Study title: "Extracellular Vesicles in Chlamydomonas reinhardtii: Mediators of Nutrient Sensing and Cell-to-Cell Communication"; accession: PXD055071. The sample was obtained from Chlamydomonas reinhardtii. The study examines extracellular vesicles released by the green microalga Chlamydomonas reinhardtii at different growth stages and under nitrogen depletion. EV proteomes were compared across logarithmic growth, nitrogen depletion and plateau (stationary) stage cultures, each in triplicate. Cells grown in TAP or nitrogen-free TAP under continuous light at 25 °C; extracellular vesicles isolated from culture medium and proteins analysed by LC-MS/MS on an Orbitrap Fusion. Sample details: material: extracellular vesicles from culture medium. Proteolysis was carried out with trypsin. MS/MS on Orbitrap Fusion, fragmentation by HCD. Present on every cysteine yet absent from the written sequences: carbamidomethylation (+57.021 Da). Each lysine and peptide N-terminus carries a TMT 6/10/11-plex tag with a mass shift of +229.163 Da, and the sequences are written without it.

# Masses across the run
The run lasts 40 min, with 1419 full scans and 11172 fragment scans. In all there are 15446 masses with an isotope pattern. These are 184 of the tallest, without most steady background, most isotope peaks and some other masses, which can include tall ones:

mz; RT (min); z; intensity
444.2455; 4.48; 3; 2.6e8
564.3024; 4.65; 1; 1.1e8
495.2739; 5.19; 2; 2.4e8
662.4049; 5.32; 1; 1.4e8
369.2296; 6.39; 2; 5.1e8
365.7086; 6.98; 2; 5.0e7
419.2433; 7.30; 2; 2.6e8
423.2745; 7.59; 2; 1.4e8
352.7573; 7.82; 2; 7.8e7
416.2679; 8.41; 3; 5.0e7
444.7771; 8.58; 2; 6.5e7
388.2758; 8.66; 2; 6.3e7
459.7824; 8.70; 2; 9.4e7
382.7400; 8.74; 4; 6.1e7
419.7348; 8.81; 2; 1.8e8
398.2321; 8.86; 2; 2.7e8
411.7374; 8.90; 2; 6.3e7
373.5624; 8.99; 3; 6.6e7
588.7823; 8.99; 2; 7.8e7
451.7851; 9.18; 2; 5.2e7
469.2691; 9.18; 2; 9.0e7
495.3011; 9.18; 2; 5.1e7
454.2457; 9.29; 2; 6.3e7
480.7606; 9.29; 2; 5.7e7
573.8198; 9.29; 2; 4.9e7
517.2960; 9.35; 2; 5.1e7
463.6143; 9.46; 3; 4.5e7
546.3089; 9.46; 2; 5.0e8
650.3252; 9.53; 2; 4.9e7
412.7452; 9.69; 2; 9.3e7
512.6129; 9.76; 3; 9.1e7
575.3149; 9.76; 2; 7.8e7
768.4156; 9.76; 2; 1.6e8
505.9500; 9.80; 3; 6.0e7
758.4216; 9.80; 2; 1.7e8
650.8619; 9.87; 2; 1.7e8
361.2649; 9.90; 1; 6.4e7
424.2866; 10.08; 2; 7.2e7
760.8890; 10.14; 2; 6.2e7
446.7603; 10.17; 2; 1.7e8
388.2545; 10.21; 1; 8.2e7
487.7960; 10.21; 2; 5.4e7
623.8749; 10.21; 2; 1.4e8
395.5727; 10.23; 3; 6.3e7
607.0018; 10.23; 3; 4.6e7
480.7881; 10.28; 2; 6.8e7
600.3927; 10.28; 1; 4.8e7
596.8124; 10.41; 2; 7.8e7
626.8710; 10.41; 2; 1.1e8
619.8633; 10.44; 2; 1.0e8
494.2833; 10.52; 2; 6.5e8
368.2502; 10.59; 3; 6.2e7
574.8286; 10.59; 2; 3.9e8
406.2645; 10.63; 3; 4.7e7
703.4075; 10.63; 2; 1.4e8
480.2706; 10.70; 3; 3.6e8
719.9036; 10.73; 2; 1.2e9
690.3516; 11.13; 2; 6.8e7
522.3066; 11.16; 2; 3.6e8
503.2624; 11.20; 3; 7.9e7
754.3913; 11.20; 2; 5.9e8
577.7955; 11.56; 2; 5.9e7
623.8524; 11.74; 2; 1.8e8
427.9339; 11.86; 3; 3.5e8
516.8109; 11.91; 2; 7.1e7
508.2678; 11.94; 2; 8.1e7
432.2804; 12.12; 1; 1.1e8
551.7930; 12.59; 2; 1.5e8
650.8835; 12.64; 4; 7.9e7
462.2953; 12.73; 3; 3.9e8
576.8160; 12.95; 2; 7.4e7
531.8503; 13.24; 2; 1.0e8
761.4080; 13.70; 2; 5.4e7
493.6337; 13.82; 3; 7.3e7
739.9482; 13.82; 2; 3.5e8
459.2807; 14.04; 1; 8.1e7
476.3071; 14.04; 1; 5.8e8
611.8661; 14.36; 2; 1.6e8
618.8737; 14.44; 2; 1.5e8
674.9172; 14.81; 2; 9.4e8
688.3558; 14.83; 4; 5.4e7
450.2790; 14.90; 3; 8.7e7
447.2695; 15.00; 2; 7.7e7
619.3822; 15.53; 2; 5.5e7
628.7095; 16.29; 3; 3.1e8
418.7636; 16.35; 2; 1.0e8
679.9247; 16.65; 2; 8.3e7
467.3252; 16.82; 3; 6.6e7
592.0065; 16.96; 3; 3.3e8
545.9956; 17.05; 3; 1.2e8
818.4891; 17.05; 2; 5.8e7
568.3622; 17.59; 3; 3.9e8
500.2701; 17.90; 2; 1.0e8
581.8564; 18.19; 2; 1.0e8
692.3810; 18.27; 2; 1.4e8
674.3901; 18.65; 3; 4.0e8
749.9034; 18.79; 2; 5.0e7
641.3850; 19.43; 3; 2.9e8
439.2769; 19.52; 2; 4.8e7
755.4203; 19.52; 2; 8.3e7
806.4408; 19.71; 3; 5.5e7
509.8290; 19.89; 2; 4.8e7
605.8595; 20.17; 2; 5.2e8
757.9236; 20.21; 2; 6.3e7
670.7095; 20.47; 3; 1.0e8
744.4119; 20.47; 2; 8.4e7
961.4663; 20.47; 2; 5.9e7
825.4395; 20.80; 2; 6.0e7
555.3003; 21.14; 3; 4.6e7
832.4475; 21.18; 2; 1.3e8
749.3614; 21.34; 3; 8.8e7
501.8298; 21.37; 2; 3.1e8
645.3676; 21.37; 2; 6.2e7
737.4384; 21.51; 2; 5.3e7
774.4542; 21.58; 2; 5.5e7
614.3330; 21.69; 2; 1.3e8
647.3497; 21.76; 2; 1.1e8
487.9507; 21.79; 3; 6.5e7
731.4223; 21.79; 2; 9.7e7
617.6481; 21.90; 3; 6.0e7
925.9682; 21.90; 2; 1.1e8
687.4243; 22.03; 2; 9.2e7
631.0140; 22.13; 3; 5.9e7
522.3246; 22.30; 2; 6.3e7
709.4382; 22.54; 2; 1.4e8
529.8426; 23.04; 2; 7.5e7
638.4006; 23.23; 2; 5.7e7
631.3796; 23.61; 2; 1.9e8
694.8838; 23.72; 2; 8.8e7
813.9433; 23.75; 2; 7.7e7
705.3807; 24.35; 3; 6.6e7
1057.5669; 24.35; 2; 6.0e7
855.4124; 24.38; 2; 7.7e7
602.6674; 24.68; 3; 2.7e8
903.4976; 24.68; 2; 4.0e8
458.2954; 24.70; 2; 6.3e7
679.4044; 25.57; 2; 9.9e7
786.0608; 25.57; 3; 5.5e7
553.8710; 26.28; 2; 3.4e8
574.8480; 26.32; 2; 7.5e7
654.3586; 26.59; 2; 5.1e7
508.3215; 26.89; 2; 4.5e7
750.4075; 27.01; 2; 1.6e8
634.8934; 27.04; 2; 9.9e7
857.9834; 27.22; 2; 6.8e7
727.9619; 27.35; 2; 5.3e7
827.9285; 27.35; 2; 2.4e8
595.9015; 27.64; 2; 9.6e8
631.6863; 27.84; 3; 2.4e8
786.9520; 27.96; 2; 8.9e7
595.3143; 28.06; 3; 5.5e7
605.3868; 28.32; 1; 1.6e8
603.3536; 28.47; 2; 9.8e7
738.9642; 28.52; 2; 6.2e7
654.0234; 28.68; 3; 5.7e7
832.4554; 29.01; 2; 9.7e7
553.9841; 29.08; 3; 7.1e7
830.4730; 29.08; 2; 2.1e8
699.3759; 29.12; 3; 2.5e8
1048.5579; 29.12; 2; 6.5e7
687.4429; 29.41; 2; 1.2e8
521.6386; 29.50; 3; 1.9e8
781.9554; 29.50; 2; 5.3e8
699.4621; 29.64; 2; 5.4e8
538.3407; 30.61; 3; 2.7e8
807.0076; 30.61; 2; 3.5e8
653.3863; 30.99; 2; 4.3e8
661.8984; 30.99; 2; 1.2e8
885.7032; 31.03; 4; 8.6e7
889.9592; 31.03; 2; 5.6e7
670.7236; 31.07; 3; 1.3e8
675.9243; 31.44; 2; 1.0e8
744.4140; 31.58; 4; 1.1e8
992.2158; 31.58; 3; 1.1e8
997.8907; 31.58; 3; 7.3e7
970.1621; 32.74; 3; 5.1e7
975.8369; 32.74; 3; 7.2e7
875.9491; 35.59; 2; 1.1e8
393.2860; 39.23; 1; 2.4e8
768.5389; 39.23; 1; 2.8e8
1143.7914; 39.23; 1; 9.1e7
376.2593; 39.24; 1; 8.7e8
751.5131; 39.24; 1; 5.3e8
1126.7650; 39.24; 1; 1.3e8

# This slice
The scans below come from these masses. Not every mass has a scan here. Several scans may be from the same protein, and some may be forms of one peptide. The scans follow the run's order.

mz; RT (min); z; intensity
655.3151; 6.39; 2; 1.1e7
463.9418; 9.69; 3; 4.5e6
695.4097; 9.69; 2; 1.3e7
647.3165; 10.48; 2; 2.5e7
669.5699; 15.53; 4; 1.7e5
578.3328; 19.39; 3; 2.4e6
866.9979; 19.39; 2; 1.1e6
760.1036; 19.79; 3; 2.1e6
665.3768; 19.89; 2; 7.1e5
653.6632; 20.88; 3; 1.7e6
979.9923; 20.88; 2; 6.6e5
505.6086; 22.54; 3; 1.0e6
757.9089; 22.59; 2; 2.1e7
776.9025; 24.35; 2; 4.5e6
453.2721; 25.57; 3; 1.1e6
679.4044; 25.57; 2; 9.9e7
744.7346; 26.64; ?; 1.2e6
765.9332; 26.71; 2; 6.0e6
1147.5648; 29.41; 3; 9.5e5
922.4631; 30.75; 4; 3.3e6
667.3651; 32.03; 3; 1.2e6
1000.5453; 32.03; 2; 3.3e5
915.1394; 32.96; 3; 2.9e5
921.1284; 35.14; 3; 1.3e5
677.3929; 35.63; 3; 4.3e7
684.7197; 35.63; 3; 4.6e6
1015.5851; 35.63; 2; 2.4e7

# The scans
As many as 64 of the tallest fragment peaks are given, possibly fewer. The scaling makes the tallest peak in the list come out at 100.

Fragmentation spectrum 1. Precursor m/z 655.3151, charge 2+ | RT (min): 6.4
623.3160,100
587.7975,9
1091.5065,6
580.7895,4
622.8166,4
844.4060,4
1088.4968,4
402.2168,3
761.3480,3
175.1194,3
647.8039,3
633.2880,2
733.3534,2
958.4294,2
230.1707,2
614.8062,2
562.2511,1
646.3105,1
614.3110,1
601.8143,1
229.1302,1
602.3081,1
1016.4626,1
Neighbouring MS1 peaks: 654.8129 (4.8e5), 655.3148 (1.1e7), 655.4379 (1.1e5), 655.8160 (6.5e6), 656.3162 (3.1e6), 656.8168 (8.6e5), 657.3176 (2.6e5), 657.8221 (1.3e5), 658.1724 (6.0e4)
Candidates:
1. GDCAQM[+15.9949]NLR, probable
Fragment annotation: 175.1194 -> y1; 402.2168 -> b2; 562.2511 -> b3; 633.2880 -> b4; 761.3480 -> b5; 844.4060 -> y7-CH4SO; 958.4294 -> b7-CH4SO; 733.3534 -> a5; 623.3160 -> precursor-CH4SO(2+); 646.3105 -> precursor-H2O(2+); 230.1707 -> whole tag

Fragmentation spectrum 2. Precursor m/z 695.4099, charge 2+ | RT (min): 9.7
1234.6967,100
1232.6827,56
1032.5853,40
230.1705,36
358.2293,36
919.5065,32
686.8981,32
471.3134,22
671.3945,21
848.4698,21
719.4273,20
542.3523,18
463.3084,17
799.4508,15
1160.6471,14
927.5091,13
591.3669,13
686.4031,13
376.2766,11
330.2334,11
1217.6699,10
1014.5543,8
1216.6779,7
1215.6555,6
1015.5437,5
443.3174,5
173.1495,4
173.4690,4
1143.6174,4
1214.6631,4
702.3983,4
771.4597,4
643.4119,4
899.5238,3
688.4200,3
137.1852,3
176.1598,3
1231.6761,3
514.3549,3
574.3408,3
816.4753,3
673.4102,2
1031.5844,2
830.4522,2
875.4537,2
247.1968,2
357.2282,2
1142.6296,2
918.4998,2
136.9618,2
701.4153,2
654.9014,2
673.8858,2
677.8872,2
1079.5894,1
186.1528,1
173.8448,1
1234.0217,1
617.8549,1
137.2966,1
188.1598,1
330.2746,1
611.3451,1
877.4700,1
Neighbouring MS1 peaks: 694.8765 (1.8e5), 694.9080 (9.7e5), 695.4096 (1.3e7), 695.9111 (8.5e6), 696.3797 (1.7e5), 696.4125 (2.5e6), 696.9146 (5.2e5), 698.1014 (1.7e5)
Candidates:
1. QLAEQQSK, secure
Fragment annotation: 376.2766 -> y1; 463.3084 -> y2; 591.3669 -> y3; 719.4273 -> y4; 848.4698 -> y5; 919.5065 -> y6; 1032.5853 -> y7; 358.2293 -> b1; 471.3134 -> b2; 542.3523 -> b3; 671.3945 -> b4; 799.4508 -> b5; 927.5091 -> b6; 574.3408 -> y3-NH3; 701.4153 -> y4-H2O; 702.3983 -> y4-NH3; 830.4522 -> y5-H2O; 330.2334 -> a1; 443.3174 -> a2; 514.3549 -> a3; 771.4597 -> a5; 686.4031 -> precursor-H2O(2+); 686.8981 -> precursor-NH3(2+); 230.1705 -> whole tag

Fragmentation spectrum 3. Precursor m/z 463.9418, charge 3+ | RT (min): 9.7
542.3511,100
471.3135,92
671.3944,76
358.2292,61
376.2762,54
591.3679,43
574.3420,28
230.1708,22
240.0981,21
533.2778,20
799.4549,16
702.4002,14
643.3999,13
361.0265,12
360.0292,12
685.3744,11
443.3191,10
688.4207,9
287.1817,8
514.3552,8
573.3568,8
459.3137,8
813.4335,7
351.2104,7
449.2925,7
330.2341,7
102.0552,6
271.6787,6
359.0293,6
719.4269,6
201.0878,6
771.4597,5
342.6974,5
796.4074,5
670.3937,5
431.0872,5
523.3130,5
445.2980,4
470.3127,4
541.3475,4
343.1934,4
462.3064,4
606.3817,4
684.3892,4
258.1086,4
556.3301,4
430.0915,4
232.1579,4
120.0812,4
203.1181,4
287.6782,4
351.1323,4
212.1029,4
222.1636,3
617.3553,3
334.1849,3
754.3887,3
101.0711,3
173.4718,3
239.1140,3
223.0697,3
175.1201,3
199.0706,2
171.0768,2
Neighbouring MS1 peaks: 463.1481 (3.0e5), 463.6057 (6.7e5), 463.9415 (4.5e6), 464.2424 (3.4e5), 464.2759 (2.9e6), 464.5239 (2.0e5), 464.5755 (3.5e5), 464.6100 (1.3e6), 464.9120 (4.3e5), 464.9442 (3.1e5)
Same neutral mass as scan 2, at another charge and at about the same time. The peaks in common include scan 2's b1, b2, b3, b4, b5, y1, y3 and y4.
Candidates:
1. QLAEQQSK, secure
Fragment annotation: 376.2762 -> y1; 232.1579 -> y2(2+); 591.3679 -> y3; 719.4269 -> y4; 358.2292 -> b1; 471.3135 -> b2; 542.3511 -> b3; 671.3944 -> b4; 799.4549 -> b5; 445.2980 -> y2-H2O; 573.3568 -> y3-H2O; 574.3420 -> y3-NH3; 287.1817 -> y3-H2O(2+); 702.4002 -> y4-NH3; 351.2104 -> y4-H2O(2+); 330.2341 -> a1; 443.3191 -> a2; 514.3552 -> a3; 643.3999 -> a4; 771.4597 -> a5; 201.0878 -> int AE; 240.0981 -> int EQ-H2O; 258.1086 -> int EQ; 101.0711 -> Imm-Q; 102.0552 -> Imm-E; 230.1708 -> whole tag

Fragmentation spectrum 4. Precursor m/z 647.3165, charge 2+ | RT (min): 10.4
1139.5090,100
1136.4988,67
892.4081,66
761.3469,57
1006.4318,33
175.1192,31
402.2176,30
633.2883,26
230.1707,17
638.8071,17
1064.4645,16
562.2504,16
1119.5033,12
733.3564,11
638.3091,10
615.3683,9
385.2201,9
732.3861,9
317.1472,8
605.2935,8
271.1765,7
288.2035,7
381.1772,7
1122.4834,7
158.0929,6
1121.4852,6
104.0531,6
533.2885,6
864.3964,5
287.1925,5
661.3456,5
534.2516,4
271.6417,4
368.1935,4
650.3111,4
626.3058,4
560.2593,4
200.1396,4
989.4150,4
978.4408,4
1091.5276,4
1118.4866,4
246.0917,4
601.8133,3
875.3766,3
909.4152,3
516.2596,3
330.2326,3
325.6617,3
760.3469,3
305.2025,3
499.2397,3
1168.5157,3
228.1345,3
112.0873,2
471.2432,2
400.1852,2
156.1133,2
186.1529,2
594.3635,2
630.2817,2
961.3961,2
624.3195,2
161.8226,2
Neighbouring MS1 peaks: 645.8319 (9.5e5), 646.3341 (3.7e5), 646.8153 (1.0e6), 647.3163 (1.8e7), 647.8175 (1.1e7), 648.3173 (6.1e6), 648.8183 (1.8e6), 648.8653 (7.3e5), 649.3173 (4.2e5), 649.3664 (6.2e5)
Against scan 1, the neutral mass is about 16.00 Da lighter. Shared peaks include that scan's b2, b3, b4, b5 and y1.
Candidates:
1. GDCAQMNLR, secure
Fragment annotation: 175.1192 -> y1; 288.2035 -> y2; 533.2885 -> y4; 661.3456 -> y5; 732.3861 -> y6; 892.4081 -> y7; 287.1925 -> b1; 402.2176 -> b2; 562.2504 -> b3; 633.2883 -> b4; 761.3469 -> b5; 1006.4318 -> b7; 158.0929 -> y1-NH3; 271.1765 -> y2-NH3; 385.2201 -> y3-NH3; 516.2596 -> y4-NH3; 534.2516 -> a3; 605.2935 -> a4; 733.3564 -> a5; 978.4408 -> a7; 638.3091 -> precursor-H2O(2+); 638.8071 -> precursor-NH3(2+); 200.1396 -> int NL-CO; 228.1345 -> int NL; 246.0917 -> int MN; 104.0531 -> Imm-M; 112.0873 -> Imm-R-NH3; 230.1707 -> whole tag

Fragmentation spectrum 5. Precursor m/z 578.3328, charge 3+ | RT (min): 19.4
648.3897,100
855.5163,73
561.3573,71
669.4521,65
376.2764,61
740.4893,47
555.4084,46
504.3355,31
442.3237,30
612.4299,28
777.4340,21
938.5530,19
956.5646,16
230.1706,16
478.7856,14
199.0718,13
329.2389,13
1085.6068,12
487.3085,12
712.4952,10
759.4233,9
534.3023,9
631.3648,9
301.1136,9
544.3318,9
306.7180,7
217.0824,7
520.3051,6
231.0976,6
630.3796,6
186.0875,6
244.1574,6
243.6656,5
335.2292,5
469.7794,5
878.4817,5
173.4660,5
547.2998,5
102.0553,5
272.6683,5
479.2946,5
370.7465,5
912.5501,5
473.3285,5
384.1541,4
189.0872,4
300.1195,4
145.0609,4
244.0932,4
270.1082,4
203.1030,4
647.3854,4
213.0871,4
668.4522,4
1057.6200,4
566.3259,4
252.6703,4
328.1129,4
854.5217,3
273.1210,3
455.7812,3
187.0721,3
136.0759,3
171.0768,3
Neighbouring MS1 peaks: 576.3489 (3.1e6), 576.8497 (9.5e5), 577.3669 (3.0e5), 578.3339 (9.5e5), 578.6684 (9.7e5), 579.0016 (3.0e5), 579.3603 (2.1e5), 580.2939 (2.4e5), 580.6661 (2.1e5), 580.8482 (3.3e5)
Candidates:
1. VLIGGADTESGQK, secure
Fragment annotation: 376.2764 -> y1; 504.3355 -> y2; 252.6703 -> y2(2+); 561.3573 -> y3; 648.3897 -> y4; 777.4340 -> y5; 878.4817 -> y6; 329.2389 -> b1; 442.3237 -> b2; 555.4084 -> b3; 612.4299 -> b4; 669.4521 -> b5; 740.4893 -> b6; 855.5163 -> b7; 956.5646 -> b8; 1085.6068 -> b9; 487.3085 -> y2-NH3; 244.1574 -> y2-NH3(2+); 544.3318 -> y3-NH3; 272.6683 -> y3-NH3(2+); 630.3796 -> y4-H2O; 631.3648 -> y4-NH3; 759.4233 -> y5-H2O; 938.5530 -> b8-H2O; 712.4952 -> a6; 145.0609 -> int SG; 186.0875 -> int GQ; 187.0721 -> int AD; 189.0872 -> int DT-CO; 199.0718 -> int DT-H2O; 203.1030 -> int TE-CO; 213.0871 -> int TE-H2O; 217.0824 -> int DT; 231.0976 -> int TE; 244.0932 -> int GAD; 273.1210 -> int SGQ; 301.1136 -> int GGAD; 102.0553 -> Imm-E; 230.1706 -> whole tag

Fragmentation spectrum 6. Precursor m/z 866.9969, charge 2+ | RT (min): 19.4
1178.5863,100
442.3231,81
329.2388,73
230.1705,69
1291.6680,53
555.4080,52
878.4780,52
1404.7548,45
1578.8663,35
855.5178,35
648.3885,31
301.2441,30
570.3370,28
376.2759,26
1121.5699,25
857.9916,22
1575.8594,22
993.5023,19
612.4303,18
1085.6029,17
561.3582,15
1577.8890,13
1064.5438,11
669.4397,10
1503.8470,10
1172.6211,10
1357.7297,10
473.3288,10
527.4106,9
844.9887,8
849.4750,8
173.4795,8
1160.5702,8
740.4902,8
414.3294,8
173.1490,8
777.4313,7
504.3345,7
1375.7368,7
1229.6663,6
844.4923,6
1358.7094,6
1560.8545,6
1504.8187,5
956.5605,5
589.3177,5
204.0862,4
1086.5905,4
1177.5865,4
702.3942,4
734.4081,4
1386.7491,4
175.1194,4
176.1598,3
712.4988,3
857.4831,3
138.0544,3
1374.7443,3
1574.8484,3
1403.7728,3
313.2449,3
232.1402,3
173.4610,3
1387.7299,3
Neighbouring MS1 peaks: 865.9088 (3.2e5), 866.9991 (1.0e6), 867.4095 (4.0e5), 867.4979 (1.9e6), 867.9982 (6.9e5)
Same neutral mass as scan 5, at another charge and at about the same time. Recurring here: scan 5's b8, b9, y1, y2, y3, y4, y5 and y6.
Candidates:
1. VLIGGADTESGQK, secure
Fragment annotation: 376.2759 -> y1; 504.3345 -> y2; 561.3582 -> y3; 648.3885 -> y4; 777.4313 -> y5; 878.4780 -> y6; 993.5023 -> y7; 1064.5438 -> y8; 1121.5699 -> y9; 1178.5863 -> y10; 1291.6680 -> y11; 1404.7548 -> y12; 329.2388 -> b1; 442.3231 -> b2; 555.4080 -> b3; 612.4303 -> b4; 740.4902 -> b6; 855.5178 -> b7; 956.5605 -> b8; 1085.6029 -> b9; 1229.6663 -> b11; 1357.7297 -> b12; 1160.5702 -> y10-H2O; 1386.7491 -> y12-H2O; 1387.7299 -> y12-NH3; 301.2441 -> a1; 414.3294 -> a2; 527.4106 -> a3; 857.9916 -> precursor-H2O(2+); 230.1705 -> whole tag

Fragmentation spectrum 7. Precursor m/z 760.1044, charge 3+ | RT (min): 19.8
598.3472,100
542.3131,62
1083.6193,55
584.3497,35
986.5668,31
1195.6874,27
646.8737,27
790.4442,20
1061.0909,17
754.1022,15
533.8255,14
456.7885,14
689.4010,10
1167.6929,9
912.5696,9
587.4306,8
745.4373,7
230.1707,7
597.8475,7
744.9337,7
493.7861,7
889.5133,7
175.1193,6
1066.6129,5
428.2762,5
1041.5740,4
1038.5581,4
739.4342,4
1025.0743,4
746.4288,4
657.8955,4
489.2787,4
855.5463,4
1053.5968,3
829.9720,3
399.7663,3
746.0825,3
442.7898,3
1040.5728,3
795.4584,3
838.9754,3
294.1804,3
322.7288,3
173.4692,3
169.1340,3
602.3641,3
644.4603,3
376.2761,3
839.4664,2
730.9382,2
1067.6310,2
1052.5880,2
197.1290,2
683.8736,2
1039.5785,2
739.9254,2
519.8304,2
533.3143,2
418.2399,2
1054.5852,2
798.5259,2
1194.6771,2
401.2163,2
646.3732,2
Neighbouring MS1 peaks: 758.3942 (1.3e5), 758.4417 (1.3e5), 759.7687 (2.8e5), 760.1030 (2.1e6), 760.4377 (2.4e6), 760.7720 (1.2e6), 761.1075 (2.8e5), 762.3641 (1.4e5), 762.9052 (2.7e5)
Candidates:
1. KGPGGGPGEPPVTSLASGVR, secure
Fragment annotation: 175.1193 -> y1; 418.2399 -> y4; 489.2787 -> y5; 602.3641 -> y6; 689.4010 -> y7; 790.4442 -> y8; 889.5133 -> y9; 986.5668 -> y10; 493.7861 -> y10(2+); 1083.6193 -> y11; 542.3131 -> y11(2+); 683.8736 -> y14(2+); 587.4306 -> b1; 322.7288 -> b2(2+); 798.5259 -> b4; 399.7663 -> b4(2+); 855.5463 -> b5; 428.2762 -> b5(2+); 912.5696 -> b6; 456.7885 -> b6(2+); 533.8255 -> b8(2+); 1195.6874 -> b9; 598.3472 -> b9(2+); 646.8737 -> b10(2+); 744.9337 -> b12(2+); 795.4584 -> b13(2+); 838.9754 -> b14(2+); 1052.5880 -> b19(2+); 401.2163 -> y4-NH3; 584.3497 -> y6-H2O; 829.9720 -> b14-H2O(2+); 1167.6929 -> a9; 754.1022 -> precursor-H2O(3+); 169.1340 -> int PV-CO; 197.1290 -> int PV; 294.1804 -> int PPV; 230.1707 -> whole tag; 745.4373 -> b12(2+) M+1

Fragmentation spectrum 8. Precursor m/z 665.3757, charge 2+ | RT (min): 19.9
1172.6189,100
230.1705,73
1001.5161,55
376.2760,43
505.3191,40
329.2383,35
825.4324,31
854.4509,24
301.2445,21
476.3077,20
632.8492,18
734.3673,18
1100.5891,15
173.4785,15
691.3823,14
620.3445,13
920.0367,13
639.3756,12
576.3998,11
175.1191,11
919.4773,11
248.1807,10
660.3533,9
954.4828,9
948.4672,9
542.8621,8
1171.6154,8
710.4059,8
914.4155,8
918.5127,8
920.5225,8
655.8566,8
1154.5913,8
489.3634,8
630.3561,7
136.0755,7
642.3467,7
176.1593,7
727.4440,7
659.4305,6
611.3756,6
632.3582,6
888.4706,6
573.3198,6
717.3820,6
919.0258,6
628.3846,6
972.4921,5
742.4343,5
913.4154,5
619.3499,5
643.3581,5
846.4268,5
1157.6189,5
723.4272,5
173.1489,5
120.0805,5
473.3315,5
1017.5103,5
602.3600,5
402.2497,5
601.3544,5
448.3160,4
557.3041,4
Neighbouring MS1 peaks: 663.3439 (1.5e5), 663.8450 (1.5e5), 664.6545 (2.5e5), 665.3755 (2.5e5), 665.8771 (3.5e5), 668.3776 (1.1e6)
Candidates:
1. VFYADEK, secure
Fragment annotation: 376.2760 -> y1; 505.3191 -> y2; 620.3445 -> y3; 691.3823 -> y4; 854.4509 -> y5; 1001.5161 -> y6; 329.2383 -> b1; 476.3077 -> b2; 639.3756 -> b3; 710.4059 -> b4; 825.4324 -> b5; 954.4828 -> b6; 301.2445 -> a1; 448.3160 -> a2; 611.3756 -> a3; 120.0805 -> Imm-F; 136.0755 -> Imm-Y; 230.1705 -> whole tag

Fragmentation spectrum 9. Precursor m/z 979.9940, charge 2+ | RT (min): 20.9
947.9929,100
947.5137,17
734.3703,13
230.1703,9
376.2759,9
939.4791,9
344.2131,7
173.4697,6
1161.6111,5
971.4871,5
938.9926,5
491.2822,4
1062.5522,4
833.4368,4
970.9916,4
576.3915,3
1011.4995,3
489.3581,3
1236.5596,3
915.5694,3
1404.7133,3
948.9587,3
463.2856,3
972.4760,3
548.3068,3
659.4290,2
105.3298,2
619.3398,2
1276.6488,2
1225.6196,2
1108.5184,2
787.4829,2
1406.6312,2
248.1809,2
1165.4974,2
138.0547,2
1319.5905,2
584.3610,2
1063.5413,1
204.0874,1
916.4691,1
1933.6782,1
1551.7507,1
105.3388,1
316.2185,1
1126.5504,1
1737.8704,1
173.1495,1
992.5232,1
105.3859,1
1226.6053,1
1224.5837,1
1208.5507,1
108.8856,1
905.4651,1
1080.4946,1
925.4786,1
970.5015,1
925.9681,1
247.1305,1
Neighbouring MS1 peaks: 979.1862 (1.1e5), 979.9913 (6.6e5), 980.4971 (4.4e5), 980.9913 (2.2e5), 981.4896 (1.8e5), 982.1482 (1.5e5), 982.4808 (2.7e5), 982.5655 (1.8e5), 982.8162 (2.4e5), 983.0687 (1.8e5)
Candidates:
1. NFGADVDCGAM[+15.9949]SIK, secure
Fragment annotation: 376.2759 -> y1; 489.3581 -> y2; 576.3915 -> y3; 1011.4995 -> y7; 1126.5504 -> y8; 1225.6196 -> y9; 344.2131 -> b1; 491.2822 -> b2; 548.3068 -> b3; 619.3398 -> b4; 734.3703 -> b5; 833.4368 -> b6; 1165.4974 -> b9; 1236.5596 -> b10; 659.4290 -> y4-CH4SO; 787.4829 -> y6-CH4SO; 947.5137 -> y7-CH4SO; 1062.5522 -> y8-CH4SO; 1108.5184 -> y8-H2O; 1161.6111 -> y9-CH4SO; 1276.6488 -> y10-CH4SO; 1319.5905 -> b11-CH4SO; 1406.6312 -> b12-CH4SO; 316.2185 -> a1; 463.2856 -> a2; 1208.5507 -> a10; 947.9929 -> precursor-CH4SO(2+); 970.9916 -> precursor-H2O(2+); 971.4871 -> precursor-NH3(2+); 230.1703 -> whole tag

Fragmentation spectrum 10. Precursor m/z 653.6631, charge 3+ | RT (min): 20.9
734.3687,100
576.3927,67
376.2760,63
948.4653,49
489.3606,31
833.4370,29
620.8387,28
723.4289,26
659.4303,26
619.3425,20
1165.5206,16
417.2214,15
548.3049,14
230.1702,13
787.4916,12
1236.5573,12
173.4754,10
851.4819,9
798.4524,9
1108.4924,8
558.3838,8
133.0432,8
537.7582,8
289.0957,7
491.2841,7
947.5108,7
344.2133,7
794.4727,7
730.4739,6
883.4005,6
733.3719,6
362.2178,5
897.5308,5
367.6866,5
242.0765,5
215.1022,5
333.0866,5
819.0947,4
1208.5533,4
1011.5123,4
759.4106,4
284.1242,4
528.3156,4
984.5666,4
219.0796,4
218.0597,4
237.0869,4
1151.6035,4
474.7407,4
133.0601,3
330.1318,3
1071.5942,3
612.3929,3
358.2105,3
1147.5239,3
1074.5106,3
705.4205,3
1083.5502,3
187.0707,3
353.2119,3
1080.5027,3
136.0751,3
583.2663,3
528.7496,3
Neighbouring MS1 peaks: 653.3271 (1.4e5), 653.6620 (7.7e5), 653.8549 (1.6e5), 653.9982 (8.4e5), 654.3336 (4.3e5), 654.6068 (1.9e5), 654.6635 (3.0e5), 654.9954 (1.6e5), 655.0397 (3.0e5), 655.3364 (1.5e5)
The same neutral mass as scan 9, in a different charge state and at about the same time. Shared peaks include that scan's b5, b6, b9, b10, y1, y2, y3 and y7.
Candidates:
1. NFGADVDCGAM[+15.9949]SIK, secure
Fragment annotation: 376.2760 -> y1; 489.3606 -> y2; 576.3927 -> y3; 723.4289 -> y4; 362.2178 -> y4(2+); 794.4727 -> y5; 851.4819 -> y6; 1011.5123 -> y7; 344.2133 -> b1; 491.2841 -> b2; 548.3049 -> b3; 619.3425 -> b4; 734.3687 -> b5; 833.4370 -> b6; 948.4653 -> b7; 1108.4924 -> b8; 1165.5206 -> b9; 1236.5573 -> b10; 558.3838 -> y3-H2O; 659.4303 -> y4-CH4SO; 705.4205 -> y4-H2O; 353.2119 -> y4-H2O(2+); 787.4916 -> y6-CH4SO; 1080.5027 -> a8; 1208.5533 -> a10; 187.0707 -> int AD; 215.1022 -> int DV; 218.0597 -> int CG; 219.0796 -> int AM[+15.9949]; 289.0957 -> int CGA; 330.1318 -> int DVD; 333.0866 -> int DCG; 133.0432 -> Imm-C(cam); 230.1702 -> whole tag

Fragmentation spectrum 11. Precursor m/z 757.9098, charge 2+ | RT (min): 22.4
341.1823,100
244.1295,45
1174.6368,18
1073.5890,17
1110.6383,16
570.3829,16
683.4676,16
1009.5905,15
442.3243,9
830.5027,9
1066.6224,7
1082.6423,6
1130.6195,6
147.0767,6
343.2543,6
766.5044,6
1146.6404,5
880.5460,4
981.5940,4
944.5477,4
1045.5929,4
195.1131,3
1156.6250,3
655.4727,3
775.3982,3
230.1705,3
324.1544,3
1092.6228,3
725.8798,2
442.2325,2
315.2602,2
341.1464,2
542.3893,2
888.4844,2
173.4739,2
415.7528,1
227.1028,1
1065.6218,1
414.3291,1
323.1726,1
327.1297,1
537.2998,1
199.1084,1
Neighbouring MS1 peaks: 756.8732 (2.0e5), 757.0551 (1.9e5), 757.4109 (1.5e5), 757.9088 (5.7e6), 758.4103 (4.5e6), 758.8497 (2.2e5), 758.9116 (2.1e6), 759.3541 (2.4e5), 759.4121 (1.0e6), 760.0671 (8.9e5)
Candidates:
1. LVQLM[+15.9949]NETPPQ, secure
Fragment annotation: 147.0767 -> y1; 244.1295 -> y2; 341.1823 -> y3; 442.2325 -> y4; 343.2543 -> b1; 442.3243 -> b2; 570.3829 -> b3; 683.4676 -> b4; 830.5027 -> b5; 944.5477 -> b6; 1073.5890 -> b7; 1174.6368 -> b8; 227.1028 -> y2-NH3; 323.1726 -> y3-H2O; 324.1544 -> y3-NH3; 766.5044 -> b5-CH4SO; 880.5460 -> b6-CH4SO; 1009.5905 -> b7-CH4SO; 1110.6383 -> b8-CH4SO; 1156.6250 -> b8-H2O; 315.2602 -> a1; 414.3291 -> a2; 542.3893 -> a3; 655.4727 -> a4; 1045.5929 -> a7; 1146.6404 -> a8; 195.1131 -> int PP; 199.1084 -> int TP; 230.1705 -> whole tag

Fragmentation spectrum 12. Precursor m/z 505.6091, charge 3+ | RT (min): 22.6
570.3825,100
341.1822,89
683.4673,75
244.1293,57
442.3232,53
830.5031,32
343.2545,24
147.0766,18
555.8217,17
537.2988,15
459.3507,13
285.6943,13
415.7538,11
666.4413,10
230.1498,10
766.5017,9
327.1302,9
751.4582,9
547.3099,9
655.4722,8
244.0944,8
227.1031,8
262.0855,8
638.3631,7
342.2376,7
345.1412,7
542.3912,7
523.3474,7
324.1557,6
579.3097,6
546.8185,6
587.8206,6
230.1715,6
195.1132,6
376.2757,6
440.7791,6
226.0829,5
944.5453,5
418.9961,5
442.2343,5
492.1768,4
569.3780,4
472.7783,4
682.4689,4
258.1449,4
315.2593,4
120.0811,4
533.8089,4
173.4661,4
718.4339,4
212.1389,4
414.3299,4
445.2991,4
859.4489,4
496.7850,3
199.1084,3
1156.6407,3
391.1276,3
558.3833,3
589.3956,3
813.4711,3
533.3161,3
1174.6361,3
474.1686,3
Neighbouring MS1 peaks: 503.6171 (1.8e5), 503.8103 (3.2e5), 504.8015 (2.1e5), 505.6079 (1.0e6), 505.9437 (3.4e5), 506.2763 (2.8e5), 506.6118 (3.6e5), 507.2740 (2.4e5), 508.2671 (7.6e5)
Same neutral mass as scan 11, at another charge and at about the same time. Recurring here: that scan's b4, b5, b6, b8, y1, y2, y3 and y4.
Candidates:
1. LVQLM[+15.9949]NETPPQ, secure
Fragment annotation: 147.0766 -> y1; 244.1293 -> y2; 341.1822 -> y3; 442.2343 -> y4; 343.2545 -> b1; 442.3232 -> b2; 570.3825 -> b3; 683.4673 -> b4; 830.5031 -> b5; 944.5453 -> b6; 1174.6361 -> b8; 227.1031 -> y2-NH3; 324.1557 -> y3-NH3; 666.4413 -> b4-NH3; 766.5017 -> b5-CH4SO; 813.4711 -> b5-NH3; 315.2593 -> a1; 414.3299 -> a2; 542.3912 -> a3; 655.4722 -> a4; 195.1132 -> int PP; 199.1084 -> int TP; 226.0829 -> int NE-H2O; 244.0944 -> int NE; 262.0855 -> int M[+15.9949]N; 327.1302 -> int NET-H2O; 345.1412 -> int NET; 391.1276 -> int M[+15.9949]NE; 492.1768 -> int M[+15.9949]NET; 230.1715 -> whole tag

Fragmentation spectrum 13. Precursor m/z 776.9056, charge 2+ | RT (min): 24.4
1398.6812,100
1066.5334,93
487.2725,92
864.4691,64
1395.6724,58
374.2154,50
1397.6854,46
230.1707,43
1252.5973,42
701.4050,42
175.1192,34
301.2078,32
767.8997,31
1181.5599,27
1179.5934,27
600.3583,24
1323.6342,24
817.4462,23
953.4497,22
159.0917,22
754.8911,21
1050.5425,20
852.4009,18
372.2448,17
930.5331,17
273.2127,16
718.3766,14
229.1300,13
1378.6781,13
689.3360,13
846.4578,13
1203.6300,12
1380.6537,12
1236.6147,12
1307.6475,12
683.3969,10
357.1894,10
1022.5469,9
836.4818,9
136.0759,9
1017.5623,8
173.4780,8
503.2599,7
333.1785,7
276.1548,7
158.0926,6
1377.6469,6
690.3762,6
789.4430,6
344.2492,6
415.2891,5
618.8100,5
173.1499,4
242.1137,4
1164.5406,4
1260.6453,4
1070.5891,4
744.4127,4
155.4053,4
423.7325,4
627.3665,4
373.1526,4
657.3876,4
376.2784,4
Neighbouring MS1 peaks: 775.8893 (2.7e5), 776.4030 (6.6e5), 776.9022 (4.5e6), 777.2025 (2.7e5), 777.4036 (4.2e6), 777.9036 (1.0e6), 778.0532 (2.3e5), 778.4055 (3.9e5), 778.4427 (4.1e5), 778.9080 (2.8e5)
Candidates:
1. AADLTYWEGAAR, secure
Fragment annotation: 175.1192 -> y1; 374.2154 -> y4; 503.2599 -> y5; 689.3360 -> y6; 852.4009 -> y7; 953.4497 -> y8; 1066.5334 -> y9; 1181.5599 -> y10; 1252.5973 -> y11; 301.2078 -> b1; 372.2448 -> b2; 487.2725 -> b3; 600.3583 -> b4; 701.4050 -> b5; 864.4691 -> b6; 1050.5425 -> b7; 1179.5934 -> b8; 1236.6147 -> b9; 1307.6475 -> b10; 1378.6781 -> b11; 158.0926 -> y1-NH3; 229.1300 -> y2-NH3; 357.1894 -> y4-NH3; 1164.5406 -> y10-NH3; 683.3969 -> b5-H2O; 846.4578 -> b6-H2O; 273.2127 -> a1; 344.2492 -> a2; 1022.5469 -> a7; 767.8997 -> precursor-H2O(2+); 373.1526 -> int WEG; 136.0759 -> Imm-Y; 159.0917 -> Imm-W; 230.1707 -> whole tag

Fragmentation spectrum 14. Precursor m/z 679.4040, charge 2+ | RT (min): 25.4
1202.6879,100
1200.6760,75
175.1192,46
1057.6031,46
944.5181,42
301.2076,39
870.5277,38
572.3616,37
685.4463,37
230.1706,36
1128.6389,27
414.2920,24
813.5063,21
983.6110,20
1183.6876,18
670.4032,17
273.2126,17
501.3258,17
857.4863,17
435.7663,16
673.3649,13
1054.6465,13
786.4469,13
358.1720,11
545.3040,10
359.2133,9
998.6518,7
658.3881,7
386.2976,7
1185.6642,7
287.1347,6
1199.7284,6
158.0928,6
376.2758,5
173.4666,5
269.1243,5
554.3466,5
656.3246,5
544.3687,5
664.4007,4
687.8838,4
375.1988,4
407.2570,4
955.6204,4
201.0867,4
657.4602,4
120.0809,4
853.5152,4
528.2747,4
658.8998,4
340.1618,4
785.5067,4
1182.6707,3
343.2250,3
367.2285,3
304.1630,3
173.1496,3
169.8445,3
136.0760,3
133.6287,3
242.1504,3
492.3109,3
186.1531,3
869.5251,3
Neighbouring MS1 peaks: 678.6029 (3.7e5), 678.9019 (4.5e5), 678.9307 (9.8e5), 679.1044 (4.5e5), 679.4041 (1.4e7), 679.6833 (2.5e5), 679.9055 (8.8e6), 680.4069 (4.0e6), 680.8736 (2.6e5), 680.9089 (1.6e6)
Candidates:
1. ALSAIQGLAER, secure
Fragment annotation: 175.1192 -> y1; 304.1630 -> y2; 375.1988 -> y3; 545.3040 -> y5; 673.3649 -> y6; 786.4469 -> y7; 857.4863 -> y8; 944.5181 -> y9; 1057.6031 -> y10; 301.2076 -> b1; 414.2920 -> b2; 501.3258 -> b3; 572.3616 -> b4; 685.4463 -> b5; 813.5063 -> b6; 870.5277 -> b7; 983.6110 -> b8; 1054.6465 -> b9; 1183.6876 -> b10; 158.0928 -> y1-NH3; 287.1347 -> y2-NH3; 358.1720 -> y3-NH3; 528.2747 -> y5-NH3; 554.3466 -> b4-H2O; 273.2126 -> a1; 386.2976 -> a2; 544.3687 -> a4; 785.5067 -> a6; 955.6204 -> a8; 670.4032 -> precursor-H2O(2+); 201.0867 -> int AE; 242.1504 -> int IQ; 230.1706 -> whole tag

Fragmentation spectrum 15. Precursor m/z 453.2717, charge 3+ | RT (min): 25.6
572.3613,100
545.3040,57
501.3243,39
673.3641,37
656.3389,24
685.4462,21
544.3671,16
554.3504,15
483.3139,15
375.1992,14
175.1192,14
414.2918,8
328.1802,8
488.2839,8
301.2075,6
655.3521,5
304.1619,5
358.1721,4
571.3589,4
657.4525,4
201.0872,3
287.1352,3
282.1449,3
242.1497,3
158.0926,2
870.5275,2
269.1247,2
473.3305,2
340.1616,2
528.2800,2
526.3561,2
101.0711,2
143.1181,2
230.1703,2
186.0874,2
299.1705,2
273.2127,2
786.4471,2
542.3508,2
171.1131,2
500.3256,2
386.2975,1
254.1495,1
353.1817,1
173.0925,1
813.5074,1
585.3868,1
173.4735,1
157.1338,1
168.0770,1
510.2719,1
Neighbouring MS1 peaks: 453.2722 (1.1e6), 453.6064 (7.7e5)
The same neutral mass as scan 14, in a different charge state and at about the same time. The peaks in common include that scan's b6, b7, y1, y2, y3, y5, y6 and y7.
Candidates:
1. ALSAIQGLAER, secure
Fragment annotation: 175.1192 -> y1; 304.1619 -> y2; 375.1992 -> y3; 488.2839 -> y4; 545.3040 -> y5; 673.3641 -> y6; 786.4471 -> y7; 301.2075 -> b1; 414.2918 -> b2; 501.3243 -> b3; 572.3613 -> b4; 685.4462 -> b5; 813.5074 -> b6; 870.5275 -> b7; 158.0926 -> y1-NH3; 287.1352 -> y2-NH3; 358.1721 -> y3-NH3; 528.2800 -> y5-NH3; 655.3521 -> y6-H2O; 656.3389 -> y6-NH3; 328.1802 -> y6-H2O(2+); 483.3139 -> b3-H2O; 554.3504 -> b4-H2O; 273.2127 -> a1; 386.2975 -> a2; 473.3305 -> a3; 544.3671 -> a4; 657.4525 -> a5; 143.1181 -> int GL-CO; 171.1131 -> int GL; 173.0925 -> int AE-CO; 186.0874 -> int QG; 201.0872 -> int AE; 242.1497 -> int IQ; 299.1705 -> int IQG; 101.0711 -> Imm-Q; 230.1703 -> whole tag

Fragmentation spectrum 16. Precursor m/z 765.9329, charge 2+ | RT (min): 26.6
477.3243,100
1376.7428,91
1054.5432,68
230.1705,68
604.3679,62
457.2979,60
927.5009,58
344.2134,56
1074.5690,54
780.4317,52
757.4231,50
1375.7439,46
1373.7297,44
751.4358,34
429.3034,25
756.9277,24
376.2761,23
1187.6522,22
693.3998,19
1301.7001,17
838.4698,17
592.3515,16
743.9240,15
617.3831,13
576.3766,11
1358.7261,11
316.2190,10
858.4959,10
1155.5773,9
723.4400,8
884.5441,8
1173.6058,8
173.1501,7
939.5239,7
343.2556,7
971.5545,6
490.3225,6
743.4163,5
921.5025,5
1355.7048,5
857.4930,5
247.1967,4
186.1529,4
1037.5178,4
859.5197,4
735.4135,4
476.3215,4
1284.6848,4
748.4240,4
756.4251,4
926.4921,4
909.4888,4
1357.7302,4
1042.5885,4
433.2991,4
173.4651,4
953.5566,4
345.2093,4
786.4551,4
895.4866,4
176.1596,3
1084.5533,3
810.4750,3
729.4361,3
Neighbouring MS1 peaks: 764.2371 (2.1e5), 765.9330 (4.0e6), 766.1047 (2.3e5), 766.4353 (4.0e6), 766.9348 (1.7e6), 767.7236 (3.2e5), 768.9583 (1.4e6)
Candidates:
1. NLFFSTDTK, secure
Fragment annotation: 376.2761 -> y1; 477.3243 -> y2; 592.3515 -> y3; 693.3998 -> y4; 780.4317 -> y5; 927.5009 -> y6; 1074.5690 -> y7; 1187.6522 -> y8; 344.2134 -> b1; 457.2979 -> b2; 604.3679 -> b3; 751.4358 -> b4; 838.4698 -> b5; 939.5239 -> b6; 1054.5432 -> b7; 909.4888 -> y6-H2O; 921.5025 -> b6-H2O; 1037.5178 -> b7-NH3; 316.2190 -> a1; 429.3034 -> a2; 576.3766 -> a3; 723.4400 -> a4; 810.4750 -> a5; 756.9277 -> precursor-H2O(2+); 757.4231 -> precursor-NH3(2+); 230.1705 -> whole tag

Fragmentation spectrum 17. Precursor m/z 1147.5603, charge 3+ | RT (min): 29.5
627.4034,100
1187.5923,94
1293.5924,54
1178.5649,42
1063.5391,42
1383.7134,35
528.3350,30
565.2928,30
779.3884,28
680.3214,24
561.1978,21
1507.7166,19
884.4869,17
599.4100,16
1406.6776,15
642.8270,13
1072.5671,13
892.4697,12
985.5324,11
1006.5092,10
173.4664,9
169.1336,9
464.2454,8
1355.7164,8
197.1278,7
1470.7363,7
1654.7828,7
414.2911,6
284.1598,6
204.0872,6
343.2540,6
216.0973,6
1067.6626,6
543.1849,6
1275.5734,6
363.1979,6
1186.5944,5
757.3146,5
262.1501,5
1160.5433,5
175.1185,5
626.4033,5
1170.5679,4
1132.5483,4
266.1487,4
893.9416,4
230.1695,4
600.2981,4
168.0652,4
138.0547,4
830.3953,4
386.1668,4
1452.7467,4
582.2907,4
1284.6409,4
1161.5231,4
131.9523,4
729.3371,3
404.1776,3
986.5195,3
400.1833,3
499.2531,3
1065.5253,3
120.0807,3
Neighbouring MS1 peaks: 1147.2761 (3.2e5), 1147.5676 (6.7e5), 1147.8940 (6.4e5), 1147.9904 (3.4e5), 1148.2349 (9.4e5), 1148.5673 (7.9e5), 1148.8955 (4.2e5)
Candidates:
1. LANVPCTSDPVSTNTFTLDN[+0.9840]GNIVDTTTSR, secure
Fragment annotation: 175.1185 -> y1; 262.1501 -> y2; 363.1979 -> y3; 464.2454 -> y4; 565.2928 -> y5; 680.3214 -> y6; 779.3884 -> y7; 892.4697 -> y8; 1006.5092 -> y9; 1063.5391 -> y10; 1178.5649 -> y11; 1293.5924 -> y12; 1406.6776 -> y13; 1507.7166 -> y14; 1654.7828 -> y15; 343.2540 -> b1; 414.2911 -> b2; 528.3350 -> b3; 627.4034 -> b4; 884.4869 -> b6; 985.5324 -> b7; 1072.5671 -> b8; 1187.5923 -> b9; 1284.6409 -> b10; 1383.7134 -> b11; 1470.7363 -> b12; 1160.5433 -> y11-H2O; 1275.5734 -> y12-H2O; 1170.5679 -> b9-NH3; 1452.7467 -> b12-H2O; 599.4100 -> a4; 1355.7164 -> a11; 169.1336 -> int VP-CO; 197.1278 -> int VP; 216.0973 -> int TN; 266.1487 -> int PVS-H2O; 284.1598 -> int PVS; 400.1833 -> int N[+0.9840]GNI; 404.1776 -> int STNT; 499.2531 -> int PVSTN; 561.1978 -> int PCTSD; 600.2981 -> int PVSTNT; 120.0807 -> Imm-F; 230.1695 -> whole tag

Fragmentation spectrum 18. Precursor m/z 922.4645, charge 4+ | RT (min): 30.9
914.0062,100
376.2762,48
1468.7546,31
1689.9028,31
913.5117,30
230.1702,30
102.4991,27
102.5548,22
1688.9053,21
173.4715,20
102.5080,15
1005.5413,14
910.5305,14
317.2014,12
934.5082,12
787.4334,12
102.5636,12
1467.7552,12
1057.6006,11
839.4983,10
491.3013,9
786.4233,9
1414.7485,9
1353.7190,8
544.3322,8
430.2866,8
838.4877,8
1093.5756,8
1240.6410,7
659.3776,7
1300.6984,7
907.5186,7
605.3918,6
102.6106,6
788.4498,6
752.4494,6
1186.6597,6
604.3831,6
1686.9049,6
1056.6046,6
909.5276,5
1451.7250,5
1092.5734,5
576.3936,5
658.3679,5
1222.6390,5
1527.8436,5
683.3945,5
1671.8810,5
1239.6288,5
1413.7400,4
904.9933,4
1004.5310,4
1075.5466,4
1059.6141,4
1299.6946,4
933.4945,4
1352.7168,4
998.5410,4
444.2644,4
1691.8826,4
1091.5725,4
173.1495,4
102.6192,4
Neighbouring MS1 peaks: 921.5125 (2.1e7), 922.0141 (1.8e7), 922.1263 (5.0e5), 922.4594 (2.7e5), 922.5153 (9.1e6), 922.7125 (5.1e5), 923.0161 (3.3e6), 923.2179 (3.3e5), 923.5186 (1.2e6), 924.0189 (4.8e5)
Candidates:
1. VDPAASLDFDGAPDKNFGADVDCGAM[+15.9949]SIK, uncertain
Fragment annotation: 376.2762 -> y1; 576.3936 -> y3; 444.2644 -> b2; 683.3945 -> b5; 998.5410 -> b8; 230.1702 -> whole tag
Likely also present: SLNNQFASFIDK/2 at m/z 921.51, with 430.2866 -> b2; 491.3013 -> y2; 544.3322 -> b3; 838.4877 -> y5; 909.5276 -> y6; 1091.5725 -> b8

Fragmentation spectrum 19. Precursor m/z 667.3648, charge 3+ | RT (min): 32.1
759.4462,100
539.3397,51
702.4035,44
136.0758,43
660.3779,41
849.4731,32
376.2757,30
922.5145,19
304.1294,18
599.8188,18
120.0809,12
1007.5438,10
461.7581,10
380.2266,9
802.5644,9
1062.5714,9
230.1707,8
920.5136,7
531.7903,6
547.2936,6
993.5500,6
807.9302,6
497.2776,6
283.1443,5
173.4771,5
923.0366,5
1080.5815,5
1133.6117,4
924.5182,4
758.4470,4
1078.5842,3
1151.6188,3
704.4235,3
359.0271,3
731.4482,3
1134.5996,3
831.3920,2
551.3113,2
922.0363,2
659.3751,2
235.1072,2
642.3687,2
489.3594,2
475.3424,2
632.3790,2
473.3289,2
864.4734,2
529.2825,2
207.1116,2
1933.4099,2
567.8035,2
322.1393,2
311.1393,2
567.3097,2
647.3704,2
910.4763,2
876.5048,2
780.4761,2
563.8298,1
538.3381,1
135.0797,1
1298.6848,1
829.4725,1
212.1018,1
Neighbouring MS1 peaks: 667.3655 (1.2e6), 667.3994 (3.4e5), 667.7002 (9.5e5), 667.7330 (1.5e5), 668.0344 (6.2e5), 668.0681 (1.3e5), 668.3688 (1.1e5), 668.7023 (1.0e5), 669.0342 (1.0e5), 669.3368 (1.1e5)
Candidates:
1. DTTLVYASAFYYK, secure
Fragment annotation: 376.2757 -> y1; 539.3397 -> y2; 702.4035 -> y3; 849.4731 -> y4; 920.5136 -> y5; 1007.5438 -> y6; 1078.5842 -> y7; 547.2936 -> b3; 660.3779 -> b4; 759.4462 -> b5; 922.5145 -> b6; 993.5500 -> b7; 1080.5815 -> b8; 1151.6188 -> b9; 1298.6848 -> b10; 529.2825 -> b3-H2O; 642.3687 -> b4-H2O; 1062.5714 -> b8-H2O; 1133.6117 -> b9-H2O; 632.3790 -> a4; 731.4482 -> a5; 207.1116 -> int YA-CO; 235.1072 -> int YA; 283.1443 -> int FY-CO; 304.1294 -> int YAS-H2O; 311.1393 -> int FY; 322.1393 -> int YAS; 120.0809 -> Imm-F; 136.0758 -> Imm-Y; 230.1707 -> whole tag

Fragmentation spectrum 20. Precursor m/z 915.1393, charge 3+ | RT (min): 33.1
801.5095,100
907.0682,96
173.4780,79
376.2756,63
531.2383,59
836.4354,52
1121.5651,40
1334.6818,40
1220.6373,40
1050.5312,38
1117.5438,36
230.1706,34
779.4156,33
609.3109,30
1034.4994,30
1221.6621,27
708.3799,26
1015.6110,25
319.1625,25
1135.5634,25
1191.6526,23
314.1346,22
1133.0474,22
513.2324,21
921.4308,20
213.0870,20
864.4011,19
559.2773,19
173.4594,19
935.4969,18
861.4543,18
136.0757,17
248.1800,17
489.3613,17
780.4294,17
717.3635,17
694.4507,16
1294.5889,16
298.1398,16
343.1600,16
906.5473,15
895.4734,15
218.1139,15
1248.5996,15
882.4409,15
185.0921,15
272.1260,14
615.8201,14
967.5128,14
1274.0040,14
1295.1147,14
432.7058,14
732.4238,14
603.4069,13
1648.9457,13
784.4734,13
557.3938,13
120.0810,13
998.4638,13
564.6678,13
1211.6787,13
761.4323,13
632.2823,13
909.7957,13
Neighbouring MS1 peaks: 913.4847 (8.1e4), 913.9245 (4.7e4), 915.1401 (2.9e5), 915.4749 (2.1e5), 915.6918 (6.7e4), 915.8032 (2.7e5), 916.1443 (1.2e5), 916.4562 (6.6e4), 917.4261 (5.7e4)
Candidates:
1. SDVGEM[+15.9949]GLTIYDMAVDPTNIK, secure
Fragment annotation: 376.2756 -> y1; 489.3613 -> y2; 603.4069 -> y3; 801.5095 -> y5; 1015.6110 -> y7; 717.3635 -> b5; 864.4011 -> b6; 921.4308 -> b7; 1034.4994 -> b8; 1135.5634 -> b9; 784.4734 -> y5-NH3; 1117.5438 -> b9-H2O; 272.1260 -> int DVG; 314.1346 -> int DPT; 136.0757 -> Imm-Y; 230.1706 -> whole tag

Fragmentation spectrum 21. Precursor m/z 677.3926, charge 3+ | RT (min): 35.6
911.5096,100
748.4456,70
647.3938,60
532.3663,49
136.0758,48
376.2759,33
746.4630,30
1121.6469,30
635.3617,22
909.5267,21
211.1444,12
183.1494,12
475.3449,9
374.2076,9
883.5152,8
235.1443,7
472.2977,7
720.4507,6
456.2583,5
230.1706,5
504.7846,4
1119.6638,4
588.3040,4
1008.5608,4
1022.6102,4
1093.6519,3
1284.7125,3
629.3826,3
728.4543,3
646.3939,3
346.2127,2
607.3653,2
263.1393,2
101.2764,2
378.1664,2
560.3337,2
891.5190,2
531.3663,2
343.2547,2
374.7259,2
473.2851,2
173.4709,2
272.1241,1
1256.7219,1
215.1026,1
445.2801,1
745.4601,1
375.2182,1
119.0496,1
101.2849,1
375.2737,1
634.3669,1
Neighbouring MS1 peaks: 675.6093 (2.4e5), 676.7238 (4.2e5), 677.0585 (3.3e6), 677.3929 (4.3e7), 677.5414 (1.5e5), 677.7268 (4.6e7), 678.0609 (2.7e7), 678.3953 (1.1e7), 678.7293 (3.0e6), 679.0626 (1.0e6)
Candidates:
1. LEYLYPLYVDGVK, secure
Fragment annotation: 376.2759 -> y1; 475.3449 -> y2; 532.3663 -> y3; 647.3938 -> y4; 746.4630 -> y5; 909.5267 -> y6; 1022.6102 -> y7; 1119.6638 -> y8; 560.3337 -> y8(2+); 343.2547 -> b1; 472.2977 -> b2; 635.3617 -> b3; 748.4456 -> b4; 911.5096 -> b5; 1008.5608 -> b6; 1121.6469 -> b7; 1284.7125 -> b8; 629.3826 -> y4-H2O; 728.4543 -> y5-H2O; 891.5190 -> y6-H2O; 607.3653 -> a3; 720.4507 -> a4; 883.5152 -> a5; 1093.6519 -> a7; 1256.7219 -> a8; 183.1494 -> int PL-CO; 211.1444 -> int PL; 215.1026 -> int VD; 235.1443 -> int YV-CO; 263.1393 -> int YV; 272.1241 -> int VDG; 374.2076 -> int LYP; 378.1664 -> int YVD; 588.3040 -> int PLYVD; 136.0758 -> Imm-Y; 230.1706 -> whole tag

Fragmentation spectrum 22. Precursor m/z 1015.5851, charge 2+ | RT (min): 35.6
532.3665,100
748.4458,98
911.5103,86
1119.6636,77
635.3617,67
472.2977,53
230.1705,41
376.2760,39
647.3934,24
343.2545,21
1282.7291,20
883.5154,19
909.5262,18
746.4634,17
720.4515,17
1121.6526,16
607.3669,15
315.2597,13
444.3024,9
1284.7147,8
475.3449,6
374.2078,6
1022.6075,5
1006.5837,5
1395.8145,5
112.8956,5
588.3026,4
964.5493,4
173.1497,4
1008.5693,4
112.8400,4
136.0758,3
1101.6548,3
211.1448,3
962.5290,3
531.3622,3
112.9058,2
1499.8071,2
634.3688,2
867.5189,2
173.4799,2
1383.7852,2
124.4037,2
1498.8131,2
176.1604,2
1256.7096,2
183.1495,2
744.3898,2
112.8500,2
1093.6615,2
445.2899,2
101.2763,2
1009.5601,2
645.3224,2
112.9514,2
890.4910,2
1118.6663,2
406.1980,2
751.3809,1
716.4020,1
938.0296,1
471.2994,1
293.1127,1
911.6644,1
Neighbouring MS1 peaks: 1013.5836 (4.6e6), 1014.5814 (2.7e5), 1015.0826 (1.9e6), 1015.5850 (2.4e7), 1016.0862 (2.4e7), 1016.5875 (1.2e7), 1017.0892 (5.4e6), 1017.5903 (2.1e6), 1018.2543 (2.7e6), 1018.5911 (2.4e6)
Same neutral mass as scan 21, at another charge and at about the same time. The peaks in common include that scan's y1, y2, y3, y4, y5, y6, y7 and y8.
Candidates:
1. LEYLYPLYVDGVK, secure
Fragment annotation: 376.2760 -> y1; 475.3449 -> y2; 532.3665 -> y3; 647.3934 -> y4; 746.4634 -> y5; 909.5262 -> y6; 1022.6075 -> y7; 1119.6636 -> y8; 1282.7291 -> y9; 1395.8145 -> y10; 343.2545 -> b1; 472.2977 -> b2; 635.3617 -> b3; 748.4458 -> b4; 911.5103 -> b5; 1008.5693 -> b6; 1121.6526 -> b7; 1284.7147 -> b8; 1383.7852 -> b9; 1498.8131 -> b10; 1101.6548 -> y8-H2O; 315.2597 -> a1; 444.3024 -> a2; 607.3669 -> a3; 720.4515 -> a4; 883.5154 -> a5; 1256.7096 -> a8; 1006.5837 -> precursor-H2O(2+); 183.1495 -> int PL-CO; 211.1448 -> int PL; 293.1127 -> int EY; 374.2078 -> int LYP; 406.1980 -> int EYL; 588.3026 -> int PLYVD; 645.3224 -> int PLYVDG; 136.0758 -> Imm-Y; 230.1705 -> whole tag; 1499.8071 -> b10 M+1

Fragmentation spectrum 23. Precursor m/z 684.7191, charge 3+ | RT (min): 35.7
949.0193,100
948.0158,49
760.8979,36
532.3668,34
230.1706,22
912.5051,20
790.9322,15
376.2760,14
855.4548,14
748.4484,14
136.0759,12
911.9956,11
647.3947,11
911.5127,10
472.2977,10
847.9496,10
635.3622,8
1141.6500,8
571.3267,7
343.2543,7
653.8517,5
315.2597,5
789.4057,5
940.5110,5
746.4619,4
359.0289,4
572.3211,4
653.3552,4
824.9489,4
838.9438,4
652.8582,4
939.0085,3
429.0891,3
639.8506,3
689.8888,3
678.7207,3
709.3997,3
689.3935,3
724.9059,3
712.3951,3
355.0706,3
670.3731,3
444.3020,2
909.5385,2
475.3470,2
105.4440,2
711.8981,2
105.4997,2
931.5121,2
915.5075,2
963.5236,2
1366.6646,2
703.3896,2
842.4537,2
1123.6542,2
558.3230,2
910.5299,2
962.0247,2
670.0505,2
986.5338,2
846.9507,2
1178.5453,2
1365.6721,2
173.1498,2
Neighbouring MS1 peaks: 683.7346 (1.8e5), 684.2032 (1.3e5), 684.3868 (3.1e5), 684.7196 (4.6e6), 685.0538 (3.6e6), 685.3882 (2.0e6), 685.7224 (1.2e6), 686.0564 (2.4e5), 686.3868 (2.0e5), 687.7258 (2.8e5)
Candidates: no confident match

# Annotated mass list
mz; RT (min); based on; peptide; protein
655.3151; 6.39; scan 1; GDCAQM[+15.9949]NLR; Pherophorin domain-containing protein (A0A2K3DW03)
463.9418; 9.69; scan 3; QLAEQQSK; Polycystin cation channel PKD1/PKD2 domain-containing protein (A0A2K3CPX6)
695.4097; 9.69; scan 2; QLAEQQSK; Polycystin cation channel PKD1/PKD2 domain-containing protein (A0A2K3CPX6)
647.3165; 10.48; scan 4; GDCAQMNLR; Pherophorin domain-containing protein (A0A2K3DW03)
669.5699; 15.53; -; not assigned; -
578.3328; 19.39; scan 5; VLIGGADTESGQK; UDP-glucose 6-dehydrogenase (A8J914)
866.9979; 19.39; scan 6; VLIGGADTESGQK; UDP-glucose 6-dehydrogenase (A8J914)
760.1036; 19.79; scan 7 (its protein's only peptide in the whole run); KGPGGGPGEPPVTSLASGVR; MHD2 domain-containing protein (A0A2K3D823) (rests on one peptide)
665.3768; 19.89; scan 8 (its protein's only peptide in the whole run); VFYADEK; NTF2 domain-containing protein (A0A2K3E1D1) (rests on one peptide)
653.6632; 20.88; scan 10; NFGADVDCGAM[+15.9949]SIK; Pherophorin domain-containing protein (A0A2K3DW03)
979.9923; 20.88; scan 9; NFGADVDCGAM[+15.9949]SIK; Pherophorin domain-containing protein (A0A2K3DW03)
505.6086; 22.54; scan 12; LVQLM[+15.9949]NETPPQ; Polycystin cation channel PKD1/PKD2 domain-containing protein (A0A2K3CPX6)
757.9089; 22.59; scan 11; LVQLM[+15.9949]NETPPQ; Polycystin cation channel PKD1/PKD2 domain-containing protein (A0A2K3CPX6)
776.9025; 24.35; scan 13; AADLTYWEGAAR; UDP-glucose 6-dehydrogenase (A8J914)
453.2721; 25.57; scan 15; ALSAIQGLAER; Polycystin cation channel PKD1/PKD2 domain-containing protein (A0A2K3CPX6)
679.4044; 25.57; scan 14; ALSAIQGLAER; Polycystin cation channel PKD1/PKD2 domain-containing protein (A0A2K3CPX6)
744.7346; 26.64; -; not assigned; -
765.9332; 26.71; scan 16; NLFFSTDTK; UDP-glucose 6-dehydrogenase (A8J914)
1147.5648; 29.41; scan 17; LANVPCTSDPVSTNTFTLDN[+0.9840]GNIVDTTTSR; Polycystin cation channel PKD1/PKD2 domain-containing protein (A0A2K3CPX6)
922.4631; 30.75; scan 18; VDPAASLDFDGAPDKNFGADVDCGAM[+15.9949]SIK (uncertain); Pherophorin domain-containing protein (A0A2K3DW03), if the peptide is right
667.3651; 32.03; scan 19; DTTLVYASAFYYK; Polycystin cation channel PKD1/PKD2 domain-containing protein (A0A2K3CPX6)
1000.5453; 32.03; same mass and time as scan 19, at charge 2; DTTLVYASAFYYK; Polycystin cation channel PKD1/PKD2 domain-containing protein (A0A2K3CPX6)
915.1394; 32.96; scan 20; SDVGEM[+15.9949]GLTIYDMAVDPTNIK; Pherophorin domain-containing protein (A0A2K3DW03)
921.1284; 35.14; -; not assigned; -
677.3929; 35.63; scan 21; LEYLYPLYVDGVK; Polycystin cation channel PKD1/PKD2 domain-containing protein (A0A2K3CPX6)
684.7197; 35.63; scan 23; not assigned; -
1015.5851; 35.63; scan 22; LEYLYPLYVDGVK; Polycystin cation channel PKD1/PKD2 domain-containing protein (A0A2K3CPX6)

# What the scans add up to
- Scans 1, 4, 9, 10 and 20: 3 peptides of Pherophorin domain-containing protein (CHLRE_03g155300v5, A0A2K3DW03). These scans cover residues 129-149, 300-308 and 631-644 of its 756 residues. Scan 18 may belong here too.
- Scans 2, 3, 11, 12, 14, 15, 17, 19, 21 and 22: 6 peptides of Polycystin cation channel PKD1/PKD2 domain-containing protein (CHLRE_17g715300v5, A0A2K3CPX6). These scans cover residues 248-260, 507-519, 863-873, 926-955 and 1626-1644 of its 1644 residues.
- Scans 5, 6, 13 and 16: 3 peptides of UDP-glucose 6-dehydrogenase (CHLRE_06g278185v5, A8J914). These scans cover residues 64-72, 99-110 and 175-187 of its 478 residues.